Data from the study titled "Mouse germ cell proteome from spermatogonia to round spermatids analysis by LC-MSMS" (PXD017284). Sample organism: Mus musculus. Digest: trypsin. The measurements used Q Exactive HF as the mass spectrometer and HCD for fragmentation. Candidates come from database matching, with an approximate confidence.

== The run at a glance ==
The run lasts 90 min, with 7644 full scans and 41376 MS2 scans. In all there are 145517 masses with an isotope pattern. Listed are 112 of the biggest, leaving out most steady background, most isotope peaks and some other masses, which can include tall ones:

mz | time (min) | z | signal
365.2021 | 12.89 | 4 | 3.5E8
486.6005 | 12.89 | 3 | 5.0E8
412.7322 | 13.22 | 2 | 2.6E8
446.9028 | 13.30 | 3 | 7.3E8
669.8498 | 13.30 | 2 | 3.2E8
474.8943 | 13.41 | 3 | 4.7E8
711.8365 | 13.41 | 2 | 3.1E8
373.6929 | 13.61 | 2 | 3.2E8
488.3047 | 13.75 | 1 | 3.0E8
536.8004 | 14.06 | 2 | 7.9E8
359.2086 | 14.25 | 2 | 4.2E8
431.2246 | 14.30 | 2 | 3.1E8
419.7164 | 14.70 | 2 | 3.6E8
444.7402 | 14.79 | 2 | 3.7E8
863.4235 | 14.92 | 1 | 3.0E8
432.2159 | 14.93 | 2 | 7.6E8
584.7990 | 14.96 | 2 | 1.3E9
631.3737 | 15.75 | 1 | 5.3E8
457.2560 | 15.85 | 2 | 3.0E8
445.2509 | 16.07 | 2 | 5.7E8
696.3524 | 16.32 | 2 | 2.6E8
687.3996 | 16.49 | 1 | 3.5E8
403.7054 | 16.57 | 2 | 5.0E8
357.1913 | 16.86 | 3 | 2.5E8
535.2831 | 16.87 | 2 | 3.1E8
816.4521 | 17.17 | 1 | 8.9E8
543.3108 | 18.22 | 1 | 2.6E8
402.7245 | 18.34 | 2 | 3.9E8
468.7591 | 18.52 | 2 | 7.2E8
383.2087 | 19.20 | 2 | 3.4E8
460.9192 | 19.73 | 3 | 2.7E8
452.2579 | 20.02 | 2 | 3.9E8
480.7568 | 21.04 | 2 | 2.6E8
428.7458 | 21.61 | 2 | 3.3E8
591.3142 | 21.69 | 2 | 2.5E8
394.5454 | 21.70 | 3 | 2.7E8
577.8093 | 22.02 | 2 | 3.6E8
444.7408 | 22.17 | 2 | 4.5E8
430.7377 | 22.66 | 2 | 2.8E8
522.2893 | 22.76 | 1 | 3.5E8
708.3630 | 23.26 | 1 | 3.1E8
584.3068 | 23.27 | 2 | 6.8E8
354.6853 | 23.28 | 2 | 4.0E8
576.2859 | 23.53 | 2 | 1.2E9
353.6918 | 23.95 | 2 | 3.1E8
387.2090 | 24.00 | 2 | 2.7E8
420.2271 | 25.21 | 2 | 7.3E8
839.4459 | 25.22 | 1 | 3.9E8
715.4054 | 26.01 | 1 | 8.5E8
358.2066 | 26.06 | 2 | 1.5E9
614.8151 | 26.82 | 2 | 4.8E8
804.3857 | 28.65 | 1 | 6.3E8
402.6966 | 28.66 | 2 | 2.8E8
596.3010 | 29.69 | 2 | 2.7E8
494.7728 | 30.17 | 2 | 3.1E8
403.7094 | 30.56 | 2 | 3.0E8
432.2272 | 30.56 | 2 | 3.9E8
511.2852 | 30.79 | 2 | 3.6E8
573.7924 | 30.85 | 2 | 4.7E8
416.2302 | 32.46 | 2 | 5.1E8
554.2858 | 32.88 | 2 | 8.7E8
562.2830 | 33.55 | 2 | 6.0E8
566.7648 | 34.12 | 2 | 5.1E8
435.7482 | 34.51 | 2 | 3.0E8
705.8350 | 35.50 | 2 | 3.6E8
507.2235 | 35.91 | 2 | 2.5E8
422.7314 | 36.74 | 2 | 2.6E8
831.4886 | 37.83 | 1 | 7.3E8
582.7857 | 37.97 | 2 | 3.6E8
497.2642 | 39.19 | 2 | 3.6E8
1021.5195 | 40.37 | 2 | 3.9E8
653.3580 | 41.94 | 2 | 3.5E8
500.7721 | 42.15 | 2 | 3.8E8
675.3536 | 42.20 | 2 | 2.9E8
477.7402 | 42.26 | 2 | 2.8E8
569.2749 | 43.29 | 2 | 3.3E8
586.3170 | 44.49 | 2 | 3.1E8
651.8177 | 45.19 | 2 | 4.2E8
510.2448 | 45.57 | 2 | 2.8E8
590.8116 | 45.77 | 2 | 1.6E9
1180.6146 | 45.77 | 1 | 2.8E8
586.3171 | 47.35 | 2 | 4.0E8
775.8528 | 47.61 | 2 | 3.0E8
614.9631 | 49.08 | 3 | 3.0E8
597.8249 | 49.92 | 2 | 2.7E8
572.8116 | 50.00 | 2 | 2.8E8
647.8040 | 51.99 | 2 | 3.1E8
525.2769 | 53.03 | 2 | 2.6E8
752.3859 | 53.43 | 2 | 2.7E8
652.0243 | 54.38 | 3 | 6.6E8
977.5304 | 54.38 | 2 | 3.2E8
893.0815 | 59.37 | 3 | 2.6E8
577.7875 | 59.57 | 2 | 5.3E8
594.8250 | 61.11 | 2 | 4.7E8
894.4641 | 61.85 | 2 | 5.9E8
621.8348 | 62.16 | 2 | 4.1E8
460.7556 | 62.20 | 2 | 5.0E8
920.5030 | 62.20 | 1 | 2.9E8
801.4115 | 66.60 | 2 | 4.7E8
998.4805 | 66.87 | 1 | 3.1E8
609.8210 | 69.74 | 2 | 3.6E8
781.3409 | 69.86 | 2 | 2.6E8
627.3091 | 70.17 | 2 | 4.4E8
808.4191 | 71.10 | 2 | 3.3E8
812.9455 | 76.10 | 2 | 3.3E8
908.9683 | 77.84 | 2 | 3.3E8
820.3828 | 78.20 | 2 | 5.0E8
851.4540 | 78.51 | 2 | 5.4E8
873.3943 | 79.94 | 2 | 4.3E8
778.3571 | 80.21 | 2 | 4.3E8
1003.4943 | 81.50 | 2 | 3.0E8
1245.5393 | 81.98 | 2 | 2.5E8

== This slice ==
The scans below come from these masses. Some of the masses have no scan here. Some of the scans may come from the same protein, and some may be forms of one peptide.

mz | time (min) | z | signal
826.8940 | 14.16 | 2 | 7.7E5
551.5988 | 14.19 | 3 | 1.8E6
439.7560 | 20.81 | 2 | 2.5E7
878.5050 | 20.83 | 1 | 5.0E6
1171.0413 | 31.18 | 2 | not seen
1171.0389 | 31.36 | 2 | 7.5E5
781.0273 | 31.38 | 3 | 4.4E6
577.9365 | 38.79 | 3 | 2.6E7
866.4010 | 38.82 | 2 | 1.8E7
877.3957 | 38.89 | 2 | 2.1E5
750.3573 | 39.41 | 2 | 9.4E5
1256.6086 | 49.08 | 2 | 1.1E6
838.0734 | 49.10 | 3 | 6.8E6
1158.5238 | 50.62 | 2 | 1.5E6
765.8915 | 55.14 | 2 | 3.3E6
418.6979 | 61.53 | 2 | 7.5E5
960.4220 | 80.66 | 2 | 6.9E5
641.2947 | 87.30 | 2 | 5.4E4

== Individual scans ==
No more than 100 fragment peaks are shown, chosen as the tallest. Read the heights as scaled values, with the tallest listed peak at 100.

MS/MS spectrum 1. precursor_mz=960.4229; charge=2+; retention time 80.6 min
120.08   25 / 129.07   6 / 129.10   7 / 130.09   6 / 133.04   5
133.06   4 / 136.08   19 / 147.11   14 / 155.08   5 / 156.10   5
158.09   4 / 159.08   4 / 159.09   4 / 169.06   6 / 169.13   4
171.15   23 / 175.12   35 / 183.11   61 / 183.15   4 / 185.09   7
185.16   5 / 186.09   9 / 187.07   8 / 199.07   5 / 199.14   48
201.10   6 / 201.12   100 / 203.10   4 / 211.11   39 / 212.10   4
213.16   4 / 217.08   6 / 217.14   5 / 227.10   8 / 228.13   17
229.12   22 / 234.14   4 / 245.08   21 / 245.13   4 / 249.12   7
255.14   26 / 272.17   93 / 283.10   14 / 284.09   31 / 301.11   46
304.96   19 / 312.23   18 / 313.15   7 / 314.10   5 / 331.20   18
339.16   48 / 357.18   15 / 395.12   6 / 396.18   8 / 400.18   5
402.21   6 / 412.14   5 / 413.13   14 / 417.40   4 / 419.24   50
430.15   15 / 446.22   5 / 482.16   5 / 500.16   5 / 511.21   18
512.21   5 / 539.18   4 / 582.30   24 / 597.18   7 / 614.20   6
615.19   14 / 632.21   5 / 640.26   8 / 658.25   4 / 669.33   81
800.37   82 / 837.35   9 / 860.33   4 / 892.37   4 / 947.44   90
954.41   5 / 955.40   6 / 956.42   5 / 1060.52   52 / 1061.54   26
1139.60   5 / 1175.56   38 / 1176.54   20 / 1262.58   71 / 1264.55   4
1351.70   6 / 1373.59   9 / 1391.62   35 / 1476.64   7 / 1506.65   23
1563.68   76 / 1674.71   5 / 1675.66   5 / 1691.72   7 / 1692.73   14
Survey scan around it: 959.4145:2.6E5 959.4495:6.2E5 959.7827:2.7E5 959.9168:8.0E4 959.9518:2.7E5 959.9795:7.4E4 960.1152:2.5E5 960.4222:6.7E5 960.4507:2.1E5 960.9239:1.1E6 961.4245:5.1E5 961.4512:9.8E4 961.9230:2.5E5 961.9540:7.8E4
Identified fragments:
175.12 → y1 +R
272.17 → y2 +P
419.24 → y3 +F
582.30 → y4 +Y
669.33 → y5 +S
800.37 → y6 +M
947.44 → y7 +F
1060.52 → y8 +L
1175.56 → y9 +D
1262.58 → y10 +S
1391.62 → y11 +E
1506.65 → y12 +N[+0.9840]
1563.68 → y13 +G
1691.72 → y14 +Q
229.12 → b2 +EV
357.18 → b3 +Q
860.33 → b8
158.09 → y1-NH3
255.14 → y2-NH3
402.21 → y3-NH3
1674.71 → y14-NH3
837.35 → y14-H2O²⁺
211.11 → b2-H2O
339.16 → b3-H2O
396.18 → b4-H2O
511.21 → b5-H2O
640.26 → b6-H2O
955.40 → b9-H2O
201.12 → a2
186.09 → internal QG
199.07 → internal ES-H2O
217.08 → internal ES
228.13 → internal VQ
245.08 → internal N[+0.9840]E
301.11 → internal QGN[+0.9840]
400.18 → internal VQGN[+0.9840]
430.15 → internal QGN[+0.9840]E
120.08 → imm(F)
136.08 → imm(Y)
1692.73 → y14 13C
Best match: EVQGN[+0.9840]ESDLFMSYFPR, probability 99%

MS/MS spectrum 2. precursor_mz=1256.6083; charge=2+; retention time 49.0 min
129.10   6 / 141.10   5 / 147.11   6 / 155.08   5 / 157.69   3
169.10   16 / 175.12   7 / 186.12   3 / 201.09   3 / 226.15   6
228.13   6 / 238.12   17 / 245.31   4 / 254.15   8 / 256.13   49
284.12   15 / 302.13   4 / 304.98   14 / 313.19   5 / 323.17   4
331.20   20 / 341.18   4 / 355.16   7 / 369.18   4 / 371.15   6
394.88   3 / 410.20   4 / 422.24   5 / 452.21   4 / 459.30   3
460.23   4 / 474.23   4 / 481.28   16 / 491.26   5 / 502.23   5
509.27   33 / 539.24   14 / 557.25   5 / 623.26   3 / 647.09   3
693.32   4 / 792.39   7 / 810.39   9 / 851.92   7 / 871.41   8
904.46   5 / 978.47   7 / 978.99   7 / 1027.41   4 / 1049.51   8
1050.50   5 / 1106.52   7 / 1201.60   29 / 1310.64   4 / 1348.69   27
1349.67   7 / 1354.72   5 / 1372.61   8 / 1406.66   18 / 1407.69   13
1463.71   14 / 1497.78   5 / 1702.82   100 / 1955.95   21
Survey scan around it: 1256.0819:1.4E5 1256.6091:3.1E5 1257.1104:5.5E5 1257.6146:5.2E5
Identified fragments:
147.11 → y1 +K
331.20 → y3 +PS
459.30 → y4 +K
904.46 → y8
1201.60 → y11 +PAE
1348.69 → y12 +F
1463.71 → y13 +D
1702.82 → y16 +PAA
851.92 → y16²⁺
1955.95 → y19 +PGV
302.13 → b3 +DSV
557.25 → b6 +PAS
810.39 → b9 +PGV
978.47 → b11 +PA
1049.51 → b12 +A
129.10 → y1-H2O
313.19 → y3-H2O
284.12 → b3-H2O
452.21 → b5-H2O
539.24 → b6-H2O
693.32 → b8-H2O
792.39 → b9-H2O
141.10 → internal PA-CO
155.08 → internal PG
169.10 → internal PA
201.09 → internal AE
226.15 → internal KP
238.12 → internal PAS-H2O
254.15 → internal PGV
256.13 → internal PAS
341.18 → internal SPGV
355.16 → internal PAAD
410.20 → internal PASPG
422.24 → internal PGVPA
509.27 → internal PASPGV
Best match: DSVPASPGVPAADFPAETEQSKPSK, probability 90%

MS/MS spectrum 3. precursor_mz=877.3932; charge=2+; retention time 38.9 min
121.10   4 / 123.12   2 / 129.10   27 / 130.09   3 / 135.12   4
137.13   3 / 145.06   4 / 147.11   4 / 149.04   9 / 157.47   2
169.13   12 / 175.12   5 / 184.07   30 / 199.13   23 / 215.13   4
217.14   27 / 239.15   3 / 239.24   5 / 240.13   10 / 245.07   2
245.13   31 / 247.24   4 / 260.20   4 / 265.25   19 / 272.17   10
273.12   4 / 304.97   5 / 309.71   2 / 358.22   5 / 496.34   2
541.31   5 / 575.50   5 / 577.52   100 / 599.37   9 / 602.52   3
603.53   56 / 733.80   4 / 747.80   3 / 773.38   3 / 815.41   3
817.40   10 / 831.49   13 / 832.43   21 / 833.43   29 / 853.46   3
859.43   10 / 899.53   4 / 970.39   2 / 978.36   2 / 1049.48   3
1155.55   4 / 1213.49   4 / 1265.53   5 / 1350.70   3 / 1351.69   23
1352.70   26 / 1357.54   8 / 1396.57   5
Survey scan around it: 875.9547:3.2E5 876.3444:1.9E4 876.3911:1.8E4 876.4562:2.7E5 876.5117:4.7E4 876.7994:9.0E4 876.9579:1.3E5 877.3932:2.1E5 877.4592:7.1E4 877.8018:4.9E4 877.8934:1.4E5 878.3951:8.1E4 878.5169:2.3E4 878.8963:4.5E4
Identified fragments:
147.11 → y1 +K
260.20 → y2 +I
541.31 → y5 +GSH
1049.48 → y9
1265.53 → y11 +TD
1396.57 → y12 +M
245.13 → b2 +IM
358.22 → b3 +I
970.39 → b8
1213.49 → b10 +QD
1357.54 → b12 +GS
747.80 → b13²⁺ +H
129.10 → y1-H2O
130.09 → y1-NH3
217.14 → a2
Best match: IMIMTDQDQDGSHIK and a sodium ion in place of a proton (+21.982 Da), position not fixed by the fragments, probability 90%

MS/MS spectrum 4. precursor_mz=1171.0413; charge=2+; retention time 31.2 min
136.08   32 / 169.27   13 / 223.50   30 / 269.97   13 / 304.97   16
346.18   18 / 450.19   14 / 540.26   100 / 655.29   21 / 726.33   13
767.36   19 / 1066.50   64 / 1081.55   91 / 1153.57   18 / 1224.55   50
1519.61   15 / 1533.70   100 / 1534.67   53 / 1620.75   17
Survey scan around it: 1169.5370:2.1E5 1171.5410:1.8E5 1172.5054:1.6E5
Identified fragments:
346.18 → y4
540.26 → y6 +GH
655.29 → y7 +N[+0.9840]
726.33 → y8 +A
1066.50 → y12
1533.70 → y17
767.36 → y17²⁺
1620.75 → y18 +S
136.08 → imm(Y)
Best match: IAYQSSASPPDSAPGSVAN[+0.9840]GHGGGR, probability 90%

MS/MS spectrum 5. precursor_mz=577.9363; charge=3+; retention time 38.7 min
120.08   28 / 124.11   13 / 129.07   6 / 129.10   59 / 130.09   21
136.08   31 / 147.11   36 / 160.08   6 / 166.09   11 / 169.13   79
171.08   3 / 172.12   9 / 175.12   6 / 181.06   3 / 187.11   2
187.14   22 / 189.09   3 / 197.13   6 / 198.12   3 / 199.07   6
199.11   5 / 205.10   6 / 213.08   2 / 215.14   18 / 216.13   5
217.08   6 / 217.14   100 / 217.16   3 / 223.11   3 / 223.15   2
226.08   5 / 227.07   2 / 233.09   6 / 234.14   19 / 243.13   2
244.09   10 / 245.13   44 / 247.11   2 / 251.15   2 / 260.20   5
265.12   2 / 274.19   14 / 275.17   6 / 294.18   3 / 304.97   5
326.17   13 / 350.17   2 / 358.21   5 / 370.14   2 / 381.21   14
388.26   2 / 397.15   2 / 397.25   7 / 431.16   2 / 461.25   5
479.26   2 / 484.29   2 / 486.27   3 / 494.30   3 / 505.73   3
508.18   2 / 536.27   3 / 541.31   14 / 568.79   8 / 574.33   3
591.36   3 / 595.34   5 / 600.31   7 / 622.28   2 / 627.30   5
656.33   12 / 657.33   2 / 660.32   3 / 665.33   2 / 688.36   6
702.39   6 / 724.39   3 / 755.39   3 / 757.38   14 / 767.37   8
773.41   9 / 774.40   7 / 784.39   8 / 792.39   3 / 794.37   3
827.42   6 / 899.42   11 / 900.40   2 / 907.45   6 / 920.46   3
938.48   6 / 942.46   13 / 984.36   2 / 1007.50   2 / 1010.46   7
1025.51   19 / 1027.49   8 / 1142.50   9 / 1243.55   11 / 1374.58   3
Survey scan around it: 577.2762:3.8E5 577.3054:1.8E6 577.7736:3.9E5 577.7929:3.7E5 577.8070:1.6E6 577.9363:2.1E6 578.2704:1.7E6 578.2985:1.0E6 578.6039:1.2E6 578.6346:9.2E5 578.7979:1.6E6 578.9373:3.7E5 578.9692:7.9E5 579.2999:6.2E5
Against scan 3, this peptide measures about 21.98 Da lighter. The peaks in common include scan 3's b2, b3, y1, y2 and y5. Shifted by that mass: scan 3's y11 to 1243.55, y12 to 1374.58.
Identified fragments:
147.11 → y1 +K
260.20 → y2 +I
397.25 → y3 +H
484.29 → y4 +S
541.31 → y5 +G
656.33 → y6 +D
784.39 → y7 +Q
899.42 → y8 +D
1142.50 → y10 +DQ
1243.55 → y11 +T
622.28 → y11²⁺
1374.58 → y12 +M
245.13 → b2 +IM
358.21 → b3 +I
129.10 → y1-H2O
130.09 → y1-NH3
767.37 → y7-NH3
1010.46 → y9-NH3
505.73 → y9-NH3²⁺
217.14 → a2
397.15 → internal DGSH
Best match: IMIMTDQDQDGSHIK, probability 99%
Probably mixed in: KSDVETIFSK, 2+, precursor 577.31. Ions: b2 216.13, y2 234.14, y3 381.21, y4 494.30, y5 595.34, y6 724.39, b7 773.41, y8 938.48, b9 1007.50, y9 1025.51

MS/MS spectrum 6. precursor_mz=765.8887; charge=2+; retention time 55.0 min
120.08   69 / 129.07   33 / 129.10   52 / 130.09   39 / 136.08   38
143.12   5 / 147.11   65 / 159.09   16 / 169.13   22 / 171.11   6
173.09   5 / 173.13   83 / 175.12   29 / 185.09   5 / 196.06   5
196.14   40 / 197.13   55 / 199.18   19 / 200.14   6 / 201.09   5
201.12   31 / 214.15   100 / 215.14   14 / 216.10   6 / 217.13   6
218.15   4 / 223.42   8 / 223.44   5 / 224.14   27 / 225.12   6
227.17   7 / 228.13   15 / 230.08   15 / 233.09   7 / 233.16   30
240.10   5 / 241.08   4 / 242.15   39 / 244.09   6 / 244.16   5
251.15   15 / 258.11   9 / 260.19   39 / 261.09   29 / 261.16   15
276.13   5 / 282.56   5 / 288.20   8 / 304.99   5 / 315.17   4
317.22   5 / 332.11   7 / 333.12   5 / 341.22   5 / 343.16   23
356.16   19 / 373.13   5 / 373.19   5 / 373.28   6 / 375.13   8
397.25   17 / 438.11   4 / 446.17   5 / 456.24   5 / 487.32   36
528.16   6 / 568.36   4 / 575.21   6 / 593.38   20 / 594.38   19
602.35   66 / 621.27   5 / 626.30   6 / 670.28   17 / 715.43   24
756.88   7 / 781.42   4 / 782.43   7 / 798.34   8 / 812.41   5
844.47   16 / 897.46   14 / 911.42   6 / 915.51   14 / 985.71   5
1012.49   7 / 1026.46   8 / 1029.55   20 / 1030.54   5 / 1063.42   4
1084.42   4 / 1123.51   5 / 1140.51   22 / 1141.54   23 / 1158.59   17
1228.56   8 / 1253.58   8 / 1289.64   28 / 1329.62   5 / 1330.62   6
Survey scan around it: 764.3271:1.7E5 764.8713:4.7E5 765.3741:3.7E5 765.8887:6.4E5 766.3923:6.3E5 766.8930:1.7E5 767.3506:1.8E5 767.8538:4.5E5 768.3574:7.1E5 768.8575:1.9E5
Identified fragments:
147.11 → y1 +K
260.19 → y2 +I
373.28 → y3 +I
487.32 → y4 +N
602.35 → y5 +N[+0.9840]
715.43 → y6 +I
844.47 → y7 +E
915.51 → y8 +A
1029.55 → y9 +N
1158.59 → y10 +E
1289.64 → y11 +M
242.15 → b2 +QI
373.19 → b3 +M
129.10 → y1-H2O
130.09 → y1-NH3
224.14 → b2-H2O
225.12 → b2-NH3
356.16 → b3-NH3
670.28 → b6-NH3
798.34 → b7-H2O
911.42 → b8-H2O
1026.46 → b9-H2O
1253.58 → b11-H2O
214.15 → a2
756.88 → prec-H2O²⁺
341.22 → internal NII
343.16 → internal IN[+0.9840]N
375.13 → internal MEN
456.24 → internal IN[+0.9840]NI
Best match: QIMENAEIN[+0.9840]NIIK, probability 98%

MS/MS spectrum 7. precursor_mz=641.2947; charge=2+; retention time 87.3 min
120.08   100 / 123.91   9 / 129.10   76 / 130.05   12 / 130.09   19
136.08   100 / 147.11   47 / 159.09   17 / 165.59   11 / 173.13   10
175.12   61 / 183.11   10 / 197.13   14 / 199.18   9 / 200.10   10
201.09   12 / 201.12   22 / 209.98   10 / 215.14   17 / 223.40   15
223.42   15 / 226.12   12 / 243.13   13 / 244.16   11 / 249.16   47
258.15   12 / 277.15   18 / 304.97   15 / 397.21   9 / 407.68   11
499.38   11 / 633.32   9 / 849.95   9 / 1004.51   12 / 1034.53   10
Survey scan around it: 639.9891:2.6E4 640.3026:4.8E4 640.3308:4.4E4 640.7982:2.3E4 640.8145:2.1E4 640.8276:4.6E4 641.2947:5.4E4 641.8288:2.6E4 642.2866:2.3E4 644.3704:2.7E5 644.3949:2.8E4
Identified fragments: none
Best match: unknown

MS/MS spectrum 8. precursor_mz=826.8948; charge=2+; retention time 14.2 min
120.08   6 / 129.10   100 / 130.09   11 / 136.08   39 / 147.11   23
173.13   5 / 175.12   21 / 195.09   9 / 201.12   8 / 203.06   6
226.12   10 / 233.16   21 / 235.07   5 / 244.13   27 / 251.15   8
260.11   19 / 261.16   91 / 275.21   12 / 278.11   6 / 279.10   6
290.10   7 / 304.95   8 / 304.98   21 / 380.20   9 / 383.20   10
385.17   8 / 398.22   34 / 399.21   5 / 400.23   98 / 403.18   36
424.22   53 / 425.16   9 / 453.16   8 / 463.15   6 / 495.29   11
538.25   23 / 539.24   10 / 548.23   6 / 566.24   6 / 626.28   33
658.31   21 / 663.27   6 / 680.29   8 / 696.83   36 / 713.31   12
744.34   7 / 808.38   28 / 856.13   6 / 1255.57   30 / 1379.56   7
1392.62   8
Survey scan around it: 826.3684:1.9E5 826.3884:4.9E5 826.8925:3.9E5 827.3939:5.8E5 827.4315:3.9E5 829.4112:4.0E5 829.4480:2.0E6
Identified fragments:
147.11 → y1 +K
275.21 → y2 +K
495.29 → y4 +GY
1255.57 → y11
1392.62 → y12 +H
696.83 → y12²⁺
261.16 → b2 +FI
398.22 → b3 +H
129.10 → y1-H2O
130.09 → y1-NH3
380.20 → b3-H2O
233.16 → a2
120.08 → imm(F)
136.08 → imm(Y)
Best match: FIHGSKEDEDGYKK, probability 90%

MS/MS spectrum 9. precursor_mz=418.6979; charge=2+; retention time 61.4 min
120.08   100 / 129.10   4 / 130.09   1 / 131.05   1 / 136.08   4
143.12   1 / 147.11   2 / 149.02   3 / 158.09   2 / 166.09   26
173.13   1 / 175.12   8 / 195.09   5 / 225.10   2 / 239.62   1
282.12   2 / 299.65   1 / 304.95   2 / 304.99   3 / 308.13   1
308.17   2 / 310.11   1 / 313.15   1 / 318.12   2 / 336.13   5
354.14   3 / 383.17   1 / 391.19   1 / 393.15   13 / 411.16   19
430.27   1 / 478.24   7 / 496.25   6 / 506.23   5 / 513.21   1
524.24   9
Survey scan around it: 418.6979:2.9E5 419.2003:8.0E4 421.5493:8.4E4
Identified fragments:
166.09 → y1 +F
313.15 → y2 +F
354.14 → b3 +ESH
411.16 → b4 +G
524.24 → b5 +I
336.13 → b3-H2O
393.15 → b4-H2O
506.23 → b5-H2O
383.17 → a4
496.25 → a5
195.09 → internal HG
225.10 → internal SH
282.12 → internal SHG
308.17 → internal HGI
120.08 → imm(F)
Best match: ESHGIFF, probability 90%

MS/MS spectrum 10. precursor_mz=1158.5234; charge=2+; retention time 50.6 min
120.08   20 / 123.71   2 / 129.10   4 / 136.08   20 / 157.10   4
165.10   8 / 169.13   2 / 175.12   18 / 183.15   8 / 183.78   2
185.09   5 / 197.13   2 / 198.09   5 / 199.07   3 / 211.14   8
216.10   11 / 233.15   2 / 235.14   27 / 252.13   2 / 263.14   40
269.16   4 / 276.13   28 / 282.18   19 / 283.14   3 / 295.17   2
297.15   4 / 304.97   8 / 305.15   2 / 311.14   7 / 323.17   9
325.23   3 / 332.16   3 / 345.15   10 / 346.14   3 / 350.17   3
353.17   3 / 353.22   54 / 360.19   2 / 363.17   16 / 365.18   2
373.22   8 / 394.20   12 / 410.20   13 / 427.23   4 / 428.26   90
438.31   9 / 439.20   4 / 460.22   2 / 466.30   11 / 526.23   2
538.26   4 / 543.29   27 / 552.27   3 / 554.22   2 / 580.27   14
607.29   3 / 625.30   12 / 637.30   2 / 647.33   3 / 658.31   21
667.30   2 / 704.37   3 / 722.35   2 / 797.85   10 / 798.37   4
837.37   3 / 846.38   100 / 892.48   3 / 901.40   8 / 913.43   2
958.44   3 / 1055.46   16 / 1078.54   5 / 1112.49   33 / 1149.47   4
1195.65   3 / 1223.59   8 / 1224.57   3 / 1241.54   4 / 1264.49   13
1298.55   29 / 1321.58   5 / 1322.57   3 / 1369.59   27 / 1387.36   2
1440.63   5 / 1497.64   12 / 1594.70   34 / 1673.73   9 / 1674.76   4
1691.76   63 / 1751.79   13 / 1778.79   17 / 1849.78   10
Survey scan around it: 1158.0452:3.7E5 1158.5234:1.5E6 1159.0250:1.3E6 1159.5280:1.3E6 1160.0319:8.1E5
Identified fragments:
175.12 → y1 +R
428.26 → y4 +GPV
543.29 → y5 +D
658.31 → y6 +D
901.40 → y9 +GAD
1055.46 → y11 +PG
1112.49 → y12 +G
1241.54 → y13 +E
1298.55 → y14 +G
1369.59 → y15 +A
1440.63 → y16 +A
1497.64 → y17 +G
1594.70 → y18 +P
797.85 → y18²⁺
1691.76 → y19 +P
846.38 → y19²⁺
1778.79 → y20 +S
263.14 → b2 +VY
410.20 → b3 +F
538.26 → b4 +Q
625.30 → b5 +S
722.35 → b6 +P
1673.73 → y19-H2O
837.37 → y19-H2O²⁺
607.29 → b5-H2O
235.14 → a2
157.10 → internal SP-CO
169.13 → internal PV-CO
185.09 → internal SP
197.13 → internal PV
198.09 → internal QS-H2O
216.10 → internal QS
252.13 → internal PPG
276.13 → internal FQ
283.14 → internal YF-CO
297.15 → internal PGAA
311.14 → internal YF
323.17 → internal PPGA
345.15 → internal FQS-H2O
363.17 → internal FQS
394.20 → internal PPGAA
439.20 → internal YFQ
460.22 → internal FQSP
526.23 → internal YFQS
120.08 → imm(F)
136.08 → imm(Y)
Best match: VYFQSPPGAAGEGPGGADDDGPVR, probability 99%

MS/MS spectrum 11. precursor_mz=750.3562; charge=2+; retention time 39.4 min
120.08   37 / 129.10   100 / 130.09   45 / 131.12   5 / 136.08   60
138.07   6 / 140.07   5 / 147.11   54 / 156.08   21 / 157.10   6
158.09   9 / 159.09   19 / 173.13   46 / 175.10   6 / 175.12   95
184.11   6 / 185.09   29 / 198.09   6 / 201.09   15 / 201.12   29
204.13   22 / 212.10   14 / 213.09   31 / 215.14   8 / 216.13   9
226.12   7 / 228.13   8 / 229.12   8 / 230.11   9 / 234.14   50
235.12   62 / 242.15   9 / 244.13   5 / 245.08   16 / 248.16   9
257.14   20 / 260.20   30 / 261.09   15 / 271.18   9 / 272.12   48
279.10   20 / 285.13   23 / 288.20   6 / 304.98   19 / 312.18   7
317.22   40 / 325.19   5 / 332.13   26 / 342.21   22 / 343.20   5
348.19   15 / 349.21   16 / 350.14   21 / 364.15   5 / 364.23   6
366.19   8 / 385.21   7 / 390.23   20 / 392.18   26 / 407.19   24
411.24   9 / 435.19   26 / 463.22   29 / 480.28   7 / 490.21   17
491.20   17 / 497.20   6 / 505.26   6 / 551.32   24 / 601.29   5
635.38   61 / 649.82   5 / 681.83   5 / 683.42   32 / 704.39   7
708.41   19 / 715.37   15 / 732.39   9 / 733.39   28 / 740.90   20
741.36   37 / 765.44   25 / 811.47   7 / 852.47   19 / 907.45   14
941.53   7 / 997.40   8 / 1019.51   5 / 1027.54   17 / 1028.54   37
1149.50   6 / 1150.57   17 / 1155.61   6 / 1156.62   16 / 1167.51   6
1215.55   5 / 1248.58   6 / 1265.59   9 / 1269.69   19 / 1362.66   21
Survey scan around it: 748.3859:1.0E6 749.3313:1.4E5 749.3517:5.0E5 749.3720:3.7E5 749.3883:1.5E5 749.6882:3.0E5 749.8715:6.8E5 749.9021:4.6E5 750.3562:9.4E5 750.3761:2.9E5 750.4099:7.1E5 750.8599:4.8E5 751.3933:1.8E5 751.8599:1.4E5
Identified fragments:
147.11 → y1 +K
234.14 → y2 +S
390.23 → y4 +GV
704.39 → y7 +SNL
1150.57 → y11
1265.59 → y12 +D
1362.66 → y13 +P
681.83 → y13²⁺
235.12 → b2 +HP
997.40 → b9
1167.51 → b11 +LG
129.10 → y1-H2O
130.09 → y1-NH3
216.13 → y2-H2O
332.13 → b3-H2O
490.21 → b9-H2O²⁺
1149.50 → b11-H2O
1248.58 → b12-H2O
741.36 → prec-H2O²⁺
226.12 → internal GVS-H2O
244.13 → internal GVS
Best match: HPDMSEVSNLGVSK, probability 99%
Probably mixed in: QTLQSEQPLQVAR, 2+, precursor 749.40. Ions: y1 175.12, b2 230.11, b3 343.20, y6 683.42, y7 811.47, y9 1027.54, y10 1155.61

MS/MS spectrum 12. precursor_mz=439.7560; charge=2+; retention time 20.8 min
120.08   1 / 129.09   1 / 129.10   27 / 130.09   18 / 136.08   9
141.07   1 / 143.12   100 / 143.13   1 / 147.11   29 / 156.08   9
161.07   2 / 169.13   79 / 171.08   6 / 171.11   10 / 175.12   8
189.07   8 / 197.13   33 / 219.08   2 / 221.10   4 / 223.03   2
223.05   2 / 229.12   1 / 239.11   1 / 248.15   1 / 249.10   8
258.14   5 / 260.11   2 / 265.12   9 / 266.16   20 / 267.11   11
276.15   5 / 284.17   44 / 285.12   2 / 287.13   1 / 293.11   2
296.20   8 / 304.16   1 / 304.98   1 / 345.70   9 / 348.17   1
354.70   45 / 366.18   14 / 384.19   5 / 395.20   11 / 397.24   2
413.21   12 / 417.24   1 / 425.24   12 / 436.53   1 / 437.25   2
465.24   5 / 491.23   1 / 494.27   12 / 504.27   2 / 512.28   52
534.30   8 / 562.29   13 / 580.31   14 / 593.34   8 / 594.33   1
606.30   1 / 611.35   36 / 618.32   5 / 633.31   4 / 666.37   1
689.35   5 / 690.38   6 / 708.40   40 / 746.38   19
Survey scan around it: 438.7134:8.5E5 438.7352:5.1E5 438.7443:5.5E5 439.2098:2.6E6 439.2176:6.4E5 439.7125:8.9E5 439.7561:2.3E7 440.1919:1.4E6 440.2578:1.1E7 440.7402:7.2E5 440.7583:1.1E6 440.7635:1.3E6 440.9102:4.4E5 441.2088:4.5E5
Identified fragments:
147.11 → y1 +K
284.17 → y2 +H
413.21 → y3 +E
512.28 → y4 +V
611.35 → y5 +V
708.40 → y6 +P
354.70 → y6²⁺
171.11 → b2 +GI
129.10 → y1-H2O
130.09 → y1-NH3
266.16 → y2-H2O
395.20 → y3-H2O
494.27 → y4-H2O
593.34 → y5-H2O
345.70 → y6-H2O²⁺
143.12 → a2
169.13 → internal PV-CO
197.13 → internal PV
229.12 → internal VE
239.11 → internal EH-CO
249.10 → internal EH-H2O
267.11 → internal EH
296.20 → internal PVV
348.17 → internal VEH-H2O
366.18 → internal VEH
425.24 → internal PVVE
465.24 → internal VVEH
562.29 → internal PVVEH
Best match: GIPVVEHK, probability 99%

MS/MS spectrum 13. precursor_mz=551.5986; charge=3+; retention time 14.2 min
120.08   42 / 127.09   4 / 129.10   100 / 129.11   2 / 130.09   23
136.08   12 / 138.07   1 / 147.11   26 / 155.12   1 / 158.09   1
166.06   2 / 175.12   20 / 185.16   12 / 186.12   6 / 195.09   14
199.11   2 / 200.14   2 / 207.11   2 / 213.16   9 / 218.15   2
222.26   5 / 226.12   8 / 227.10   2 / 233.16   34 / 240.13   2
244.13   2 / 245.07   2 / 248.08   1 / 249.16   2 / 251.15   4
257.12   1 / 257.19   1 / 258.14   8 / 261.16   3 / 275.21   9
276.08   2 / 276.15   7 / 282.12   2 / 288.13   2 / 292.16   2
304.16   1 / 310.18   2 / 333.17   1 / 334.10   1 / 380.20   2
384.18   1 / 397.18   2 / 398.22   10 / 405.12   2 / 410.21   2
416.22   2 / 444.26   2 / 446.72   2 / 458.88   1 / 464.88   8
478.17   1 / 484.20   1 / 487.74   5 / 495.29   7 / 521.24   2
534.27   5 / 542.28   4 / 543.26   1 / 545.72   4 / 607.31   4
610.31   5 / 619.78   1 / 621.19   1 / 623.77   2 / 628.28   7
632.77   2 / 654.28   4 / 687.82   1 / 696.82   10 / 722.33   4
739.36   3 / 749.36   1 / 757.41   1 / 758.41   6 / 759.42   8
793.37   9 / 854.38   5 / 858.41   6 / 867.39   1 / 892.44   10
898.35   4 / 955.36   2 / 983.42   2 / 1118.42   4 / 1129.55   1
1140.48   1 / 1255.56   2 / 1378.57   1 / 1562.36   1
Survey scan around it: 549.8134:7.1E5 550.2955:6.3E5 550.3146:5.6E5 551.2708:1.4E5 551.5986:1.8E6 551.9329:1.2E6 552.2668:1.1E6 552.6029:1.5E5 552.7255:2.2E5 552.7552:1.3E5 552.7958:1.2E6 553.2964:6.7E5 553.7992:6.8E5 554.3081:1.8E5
The same neutral mass as scan 8, in a different charge state and at about the same time. The peaks in common include scan 8's b2, b3, y1, y2, y4, y11 and y12²⁺.
Identified fragments:
147.11 → y1 +K
275.21 → y2 +K
495.29 → y4 +GY
610.31 → y5 +D
739.36 → y6 +E
854.38 → y7 +D
983.42 → y8 +E
1255.56 → y11 +GSK
628.28 → y11²⁺
696.82 → y12²⁺ +H
464.88 → y12³⁺
261.16 → b2 +FI
398.22 → b3 +H
542.28 → b5 +GS
1378.57 → b12
129.10 → y1-H2O
130.09 → y1-NH3
257.19 → y2-H2O
722.33 → y6-NH3
619.78 → y11-NH3²⁺
687.82 → y12-H2O²⁺
380.20 → b3-H2O
1140.48 → b10-H2O
233.16 → a2
282.12 → internal HGS
410.21 → internal HGSK
120.08 → imm(F)
136.08 → imm(Y)
Best match: FIHGSKEDEDGYKK, probability 99%

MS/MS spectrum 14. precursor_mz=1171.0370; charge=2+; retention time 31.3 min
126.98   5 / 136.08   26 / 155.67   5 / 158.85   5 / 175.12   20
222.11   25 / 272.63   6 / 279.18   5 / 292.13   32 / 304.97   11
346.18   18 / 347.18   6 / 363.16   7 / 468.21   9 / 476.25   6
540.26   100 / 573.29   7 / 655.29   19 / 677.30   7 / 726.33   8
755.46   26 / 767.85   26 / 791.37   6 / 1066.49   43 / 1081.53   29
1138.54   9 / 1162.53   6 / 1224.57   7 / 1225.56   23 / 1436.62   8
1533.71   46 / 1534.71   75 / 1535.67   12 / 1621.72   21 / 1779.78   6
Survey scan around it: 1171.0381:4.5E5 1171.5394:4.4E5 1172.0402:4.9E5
Same precursor as scan 4 and at about the same time. The peaks in common include that scan's y4, y6, y7, y8, y12 and y17.
Identified fragments:
175.12 → y1 +R
346.18 → y4 +GGG
540.26 → y6 +GH
655.29 → y7 +N[+0.9840]
726.33 → y8 +A
1066.49 → y12
1224.57 → y14 +SA
1436.62 → y16 +PD
1533.71 → y17 +P
476.25 → b4
1162.53 → prec-NH3²⁺
292.13 → internal YQ
363.16 → internal AYQ
468.21 → internal PPDSA
136.08 → imm(Y)
1534.71 → y17 13C
Best match: IAYQSSASPPDSAPGSVAN[+0.9840]GHGGGR, probability 90%

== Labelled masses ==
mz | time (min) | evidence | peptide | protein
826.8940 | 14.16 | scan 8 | FIHGSKEDEDGYKK | Zc3h10
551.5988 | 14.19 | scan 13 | FIHGSKEDEDGYKK | Zc3h10
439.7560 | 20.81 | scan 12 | GIPVVEHK | Top2a (or a close relative)
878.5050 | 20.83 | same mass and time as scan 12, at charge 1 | GIPVVEHK | Top2a (or a close relative)
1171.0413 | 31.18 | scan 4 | IAYQSSASPPDSAPGSVAN[+0.9840]GHGGGR | Ubap2
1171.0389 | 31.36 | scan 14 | IAYQSSASPPDSAPGSVAN[+0.9840]GHGGGR | Ubap2
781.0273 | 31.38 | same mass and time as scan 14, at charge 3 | IAYQSSASPPDSAPGSVAN[+0.9840]GHGGGR | Ubap2
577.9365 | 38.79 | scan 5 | IMIMTDQDQDGSHIK | Top2a (or a close relative)
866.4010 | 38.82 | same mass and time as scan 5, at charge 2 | IMIMTDQDQDGSHIK | Top2a (or a close relative)
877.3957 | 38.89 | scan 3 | IMIMTDQDQDGSHIK plus a sodium ion in place of a proton (+21.982 Da), site not determined | Top2a (or a close relative)
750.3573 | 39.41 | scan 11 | HPDMSEVSNLGVSK | Zc3h10
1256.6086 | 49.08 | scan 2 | DSVPASPGVPAADFPAETEQSKPSK | Top2a
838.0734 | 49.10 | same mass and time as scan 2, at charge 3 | DSVPASPGVPAADFPAETEQSKPSK | Top2a
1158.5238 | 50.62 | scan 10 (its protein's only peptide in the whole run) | VYFQSPPGAAGEGPGGADDDGPVR | Ppp1r14b (rests on one peptide)
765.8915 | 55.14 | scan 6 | QIMENAEIN[+0.9840]NIIK | Top2a (or a close relative)
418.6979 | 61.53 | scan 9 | ESHGIFF | Capg
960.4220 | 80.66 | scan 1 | EVQGN[+0.9840]ESDLFMSYFPR | Capg
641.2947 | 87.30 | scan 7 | unassigned | -

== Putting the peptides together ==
- Scans 1 and 9: 2 peptides of Macrophage-capping protein (Capg, P24452). These scans cover residues 37-43 and 97-112 of its 352 residues.
- Scans 2, 3, 5, 6 and 12: 4 peptides of DNA topoisomerase 2-alpha (Top2a, Q01320). These scans cover residues 123-130, 499-511, 535-549 and 1383-1407 of its 1528 residues. 3 of the peptides could also come from a close relative.
- Scans 8, 11 and 13: 2 peptides of Zinc finger CCCH domain-containing protein 10 (Zc3h10, Q8R205). These scans cover residues 60-73 and 94-107 of its 435 residues.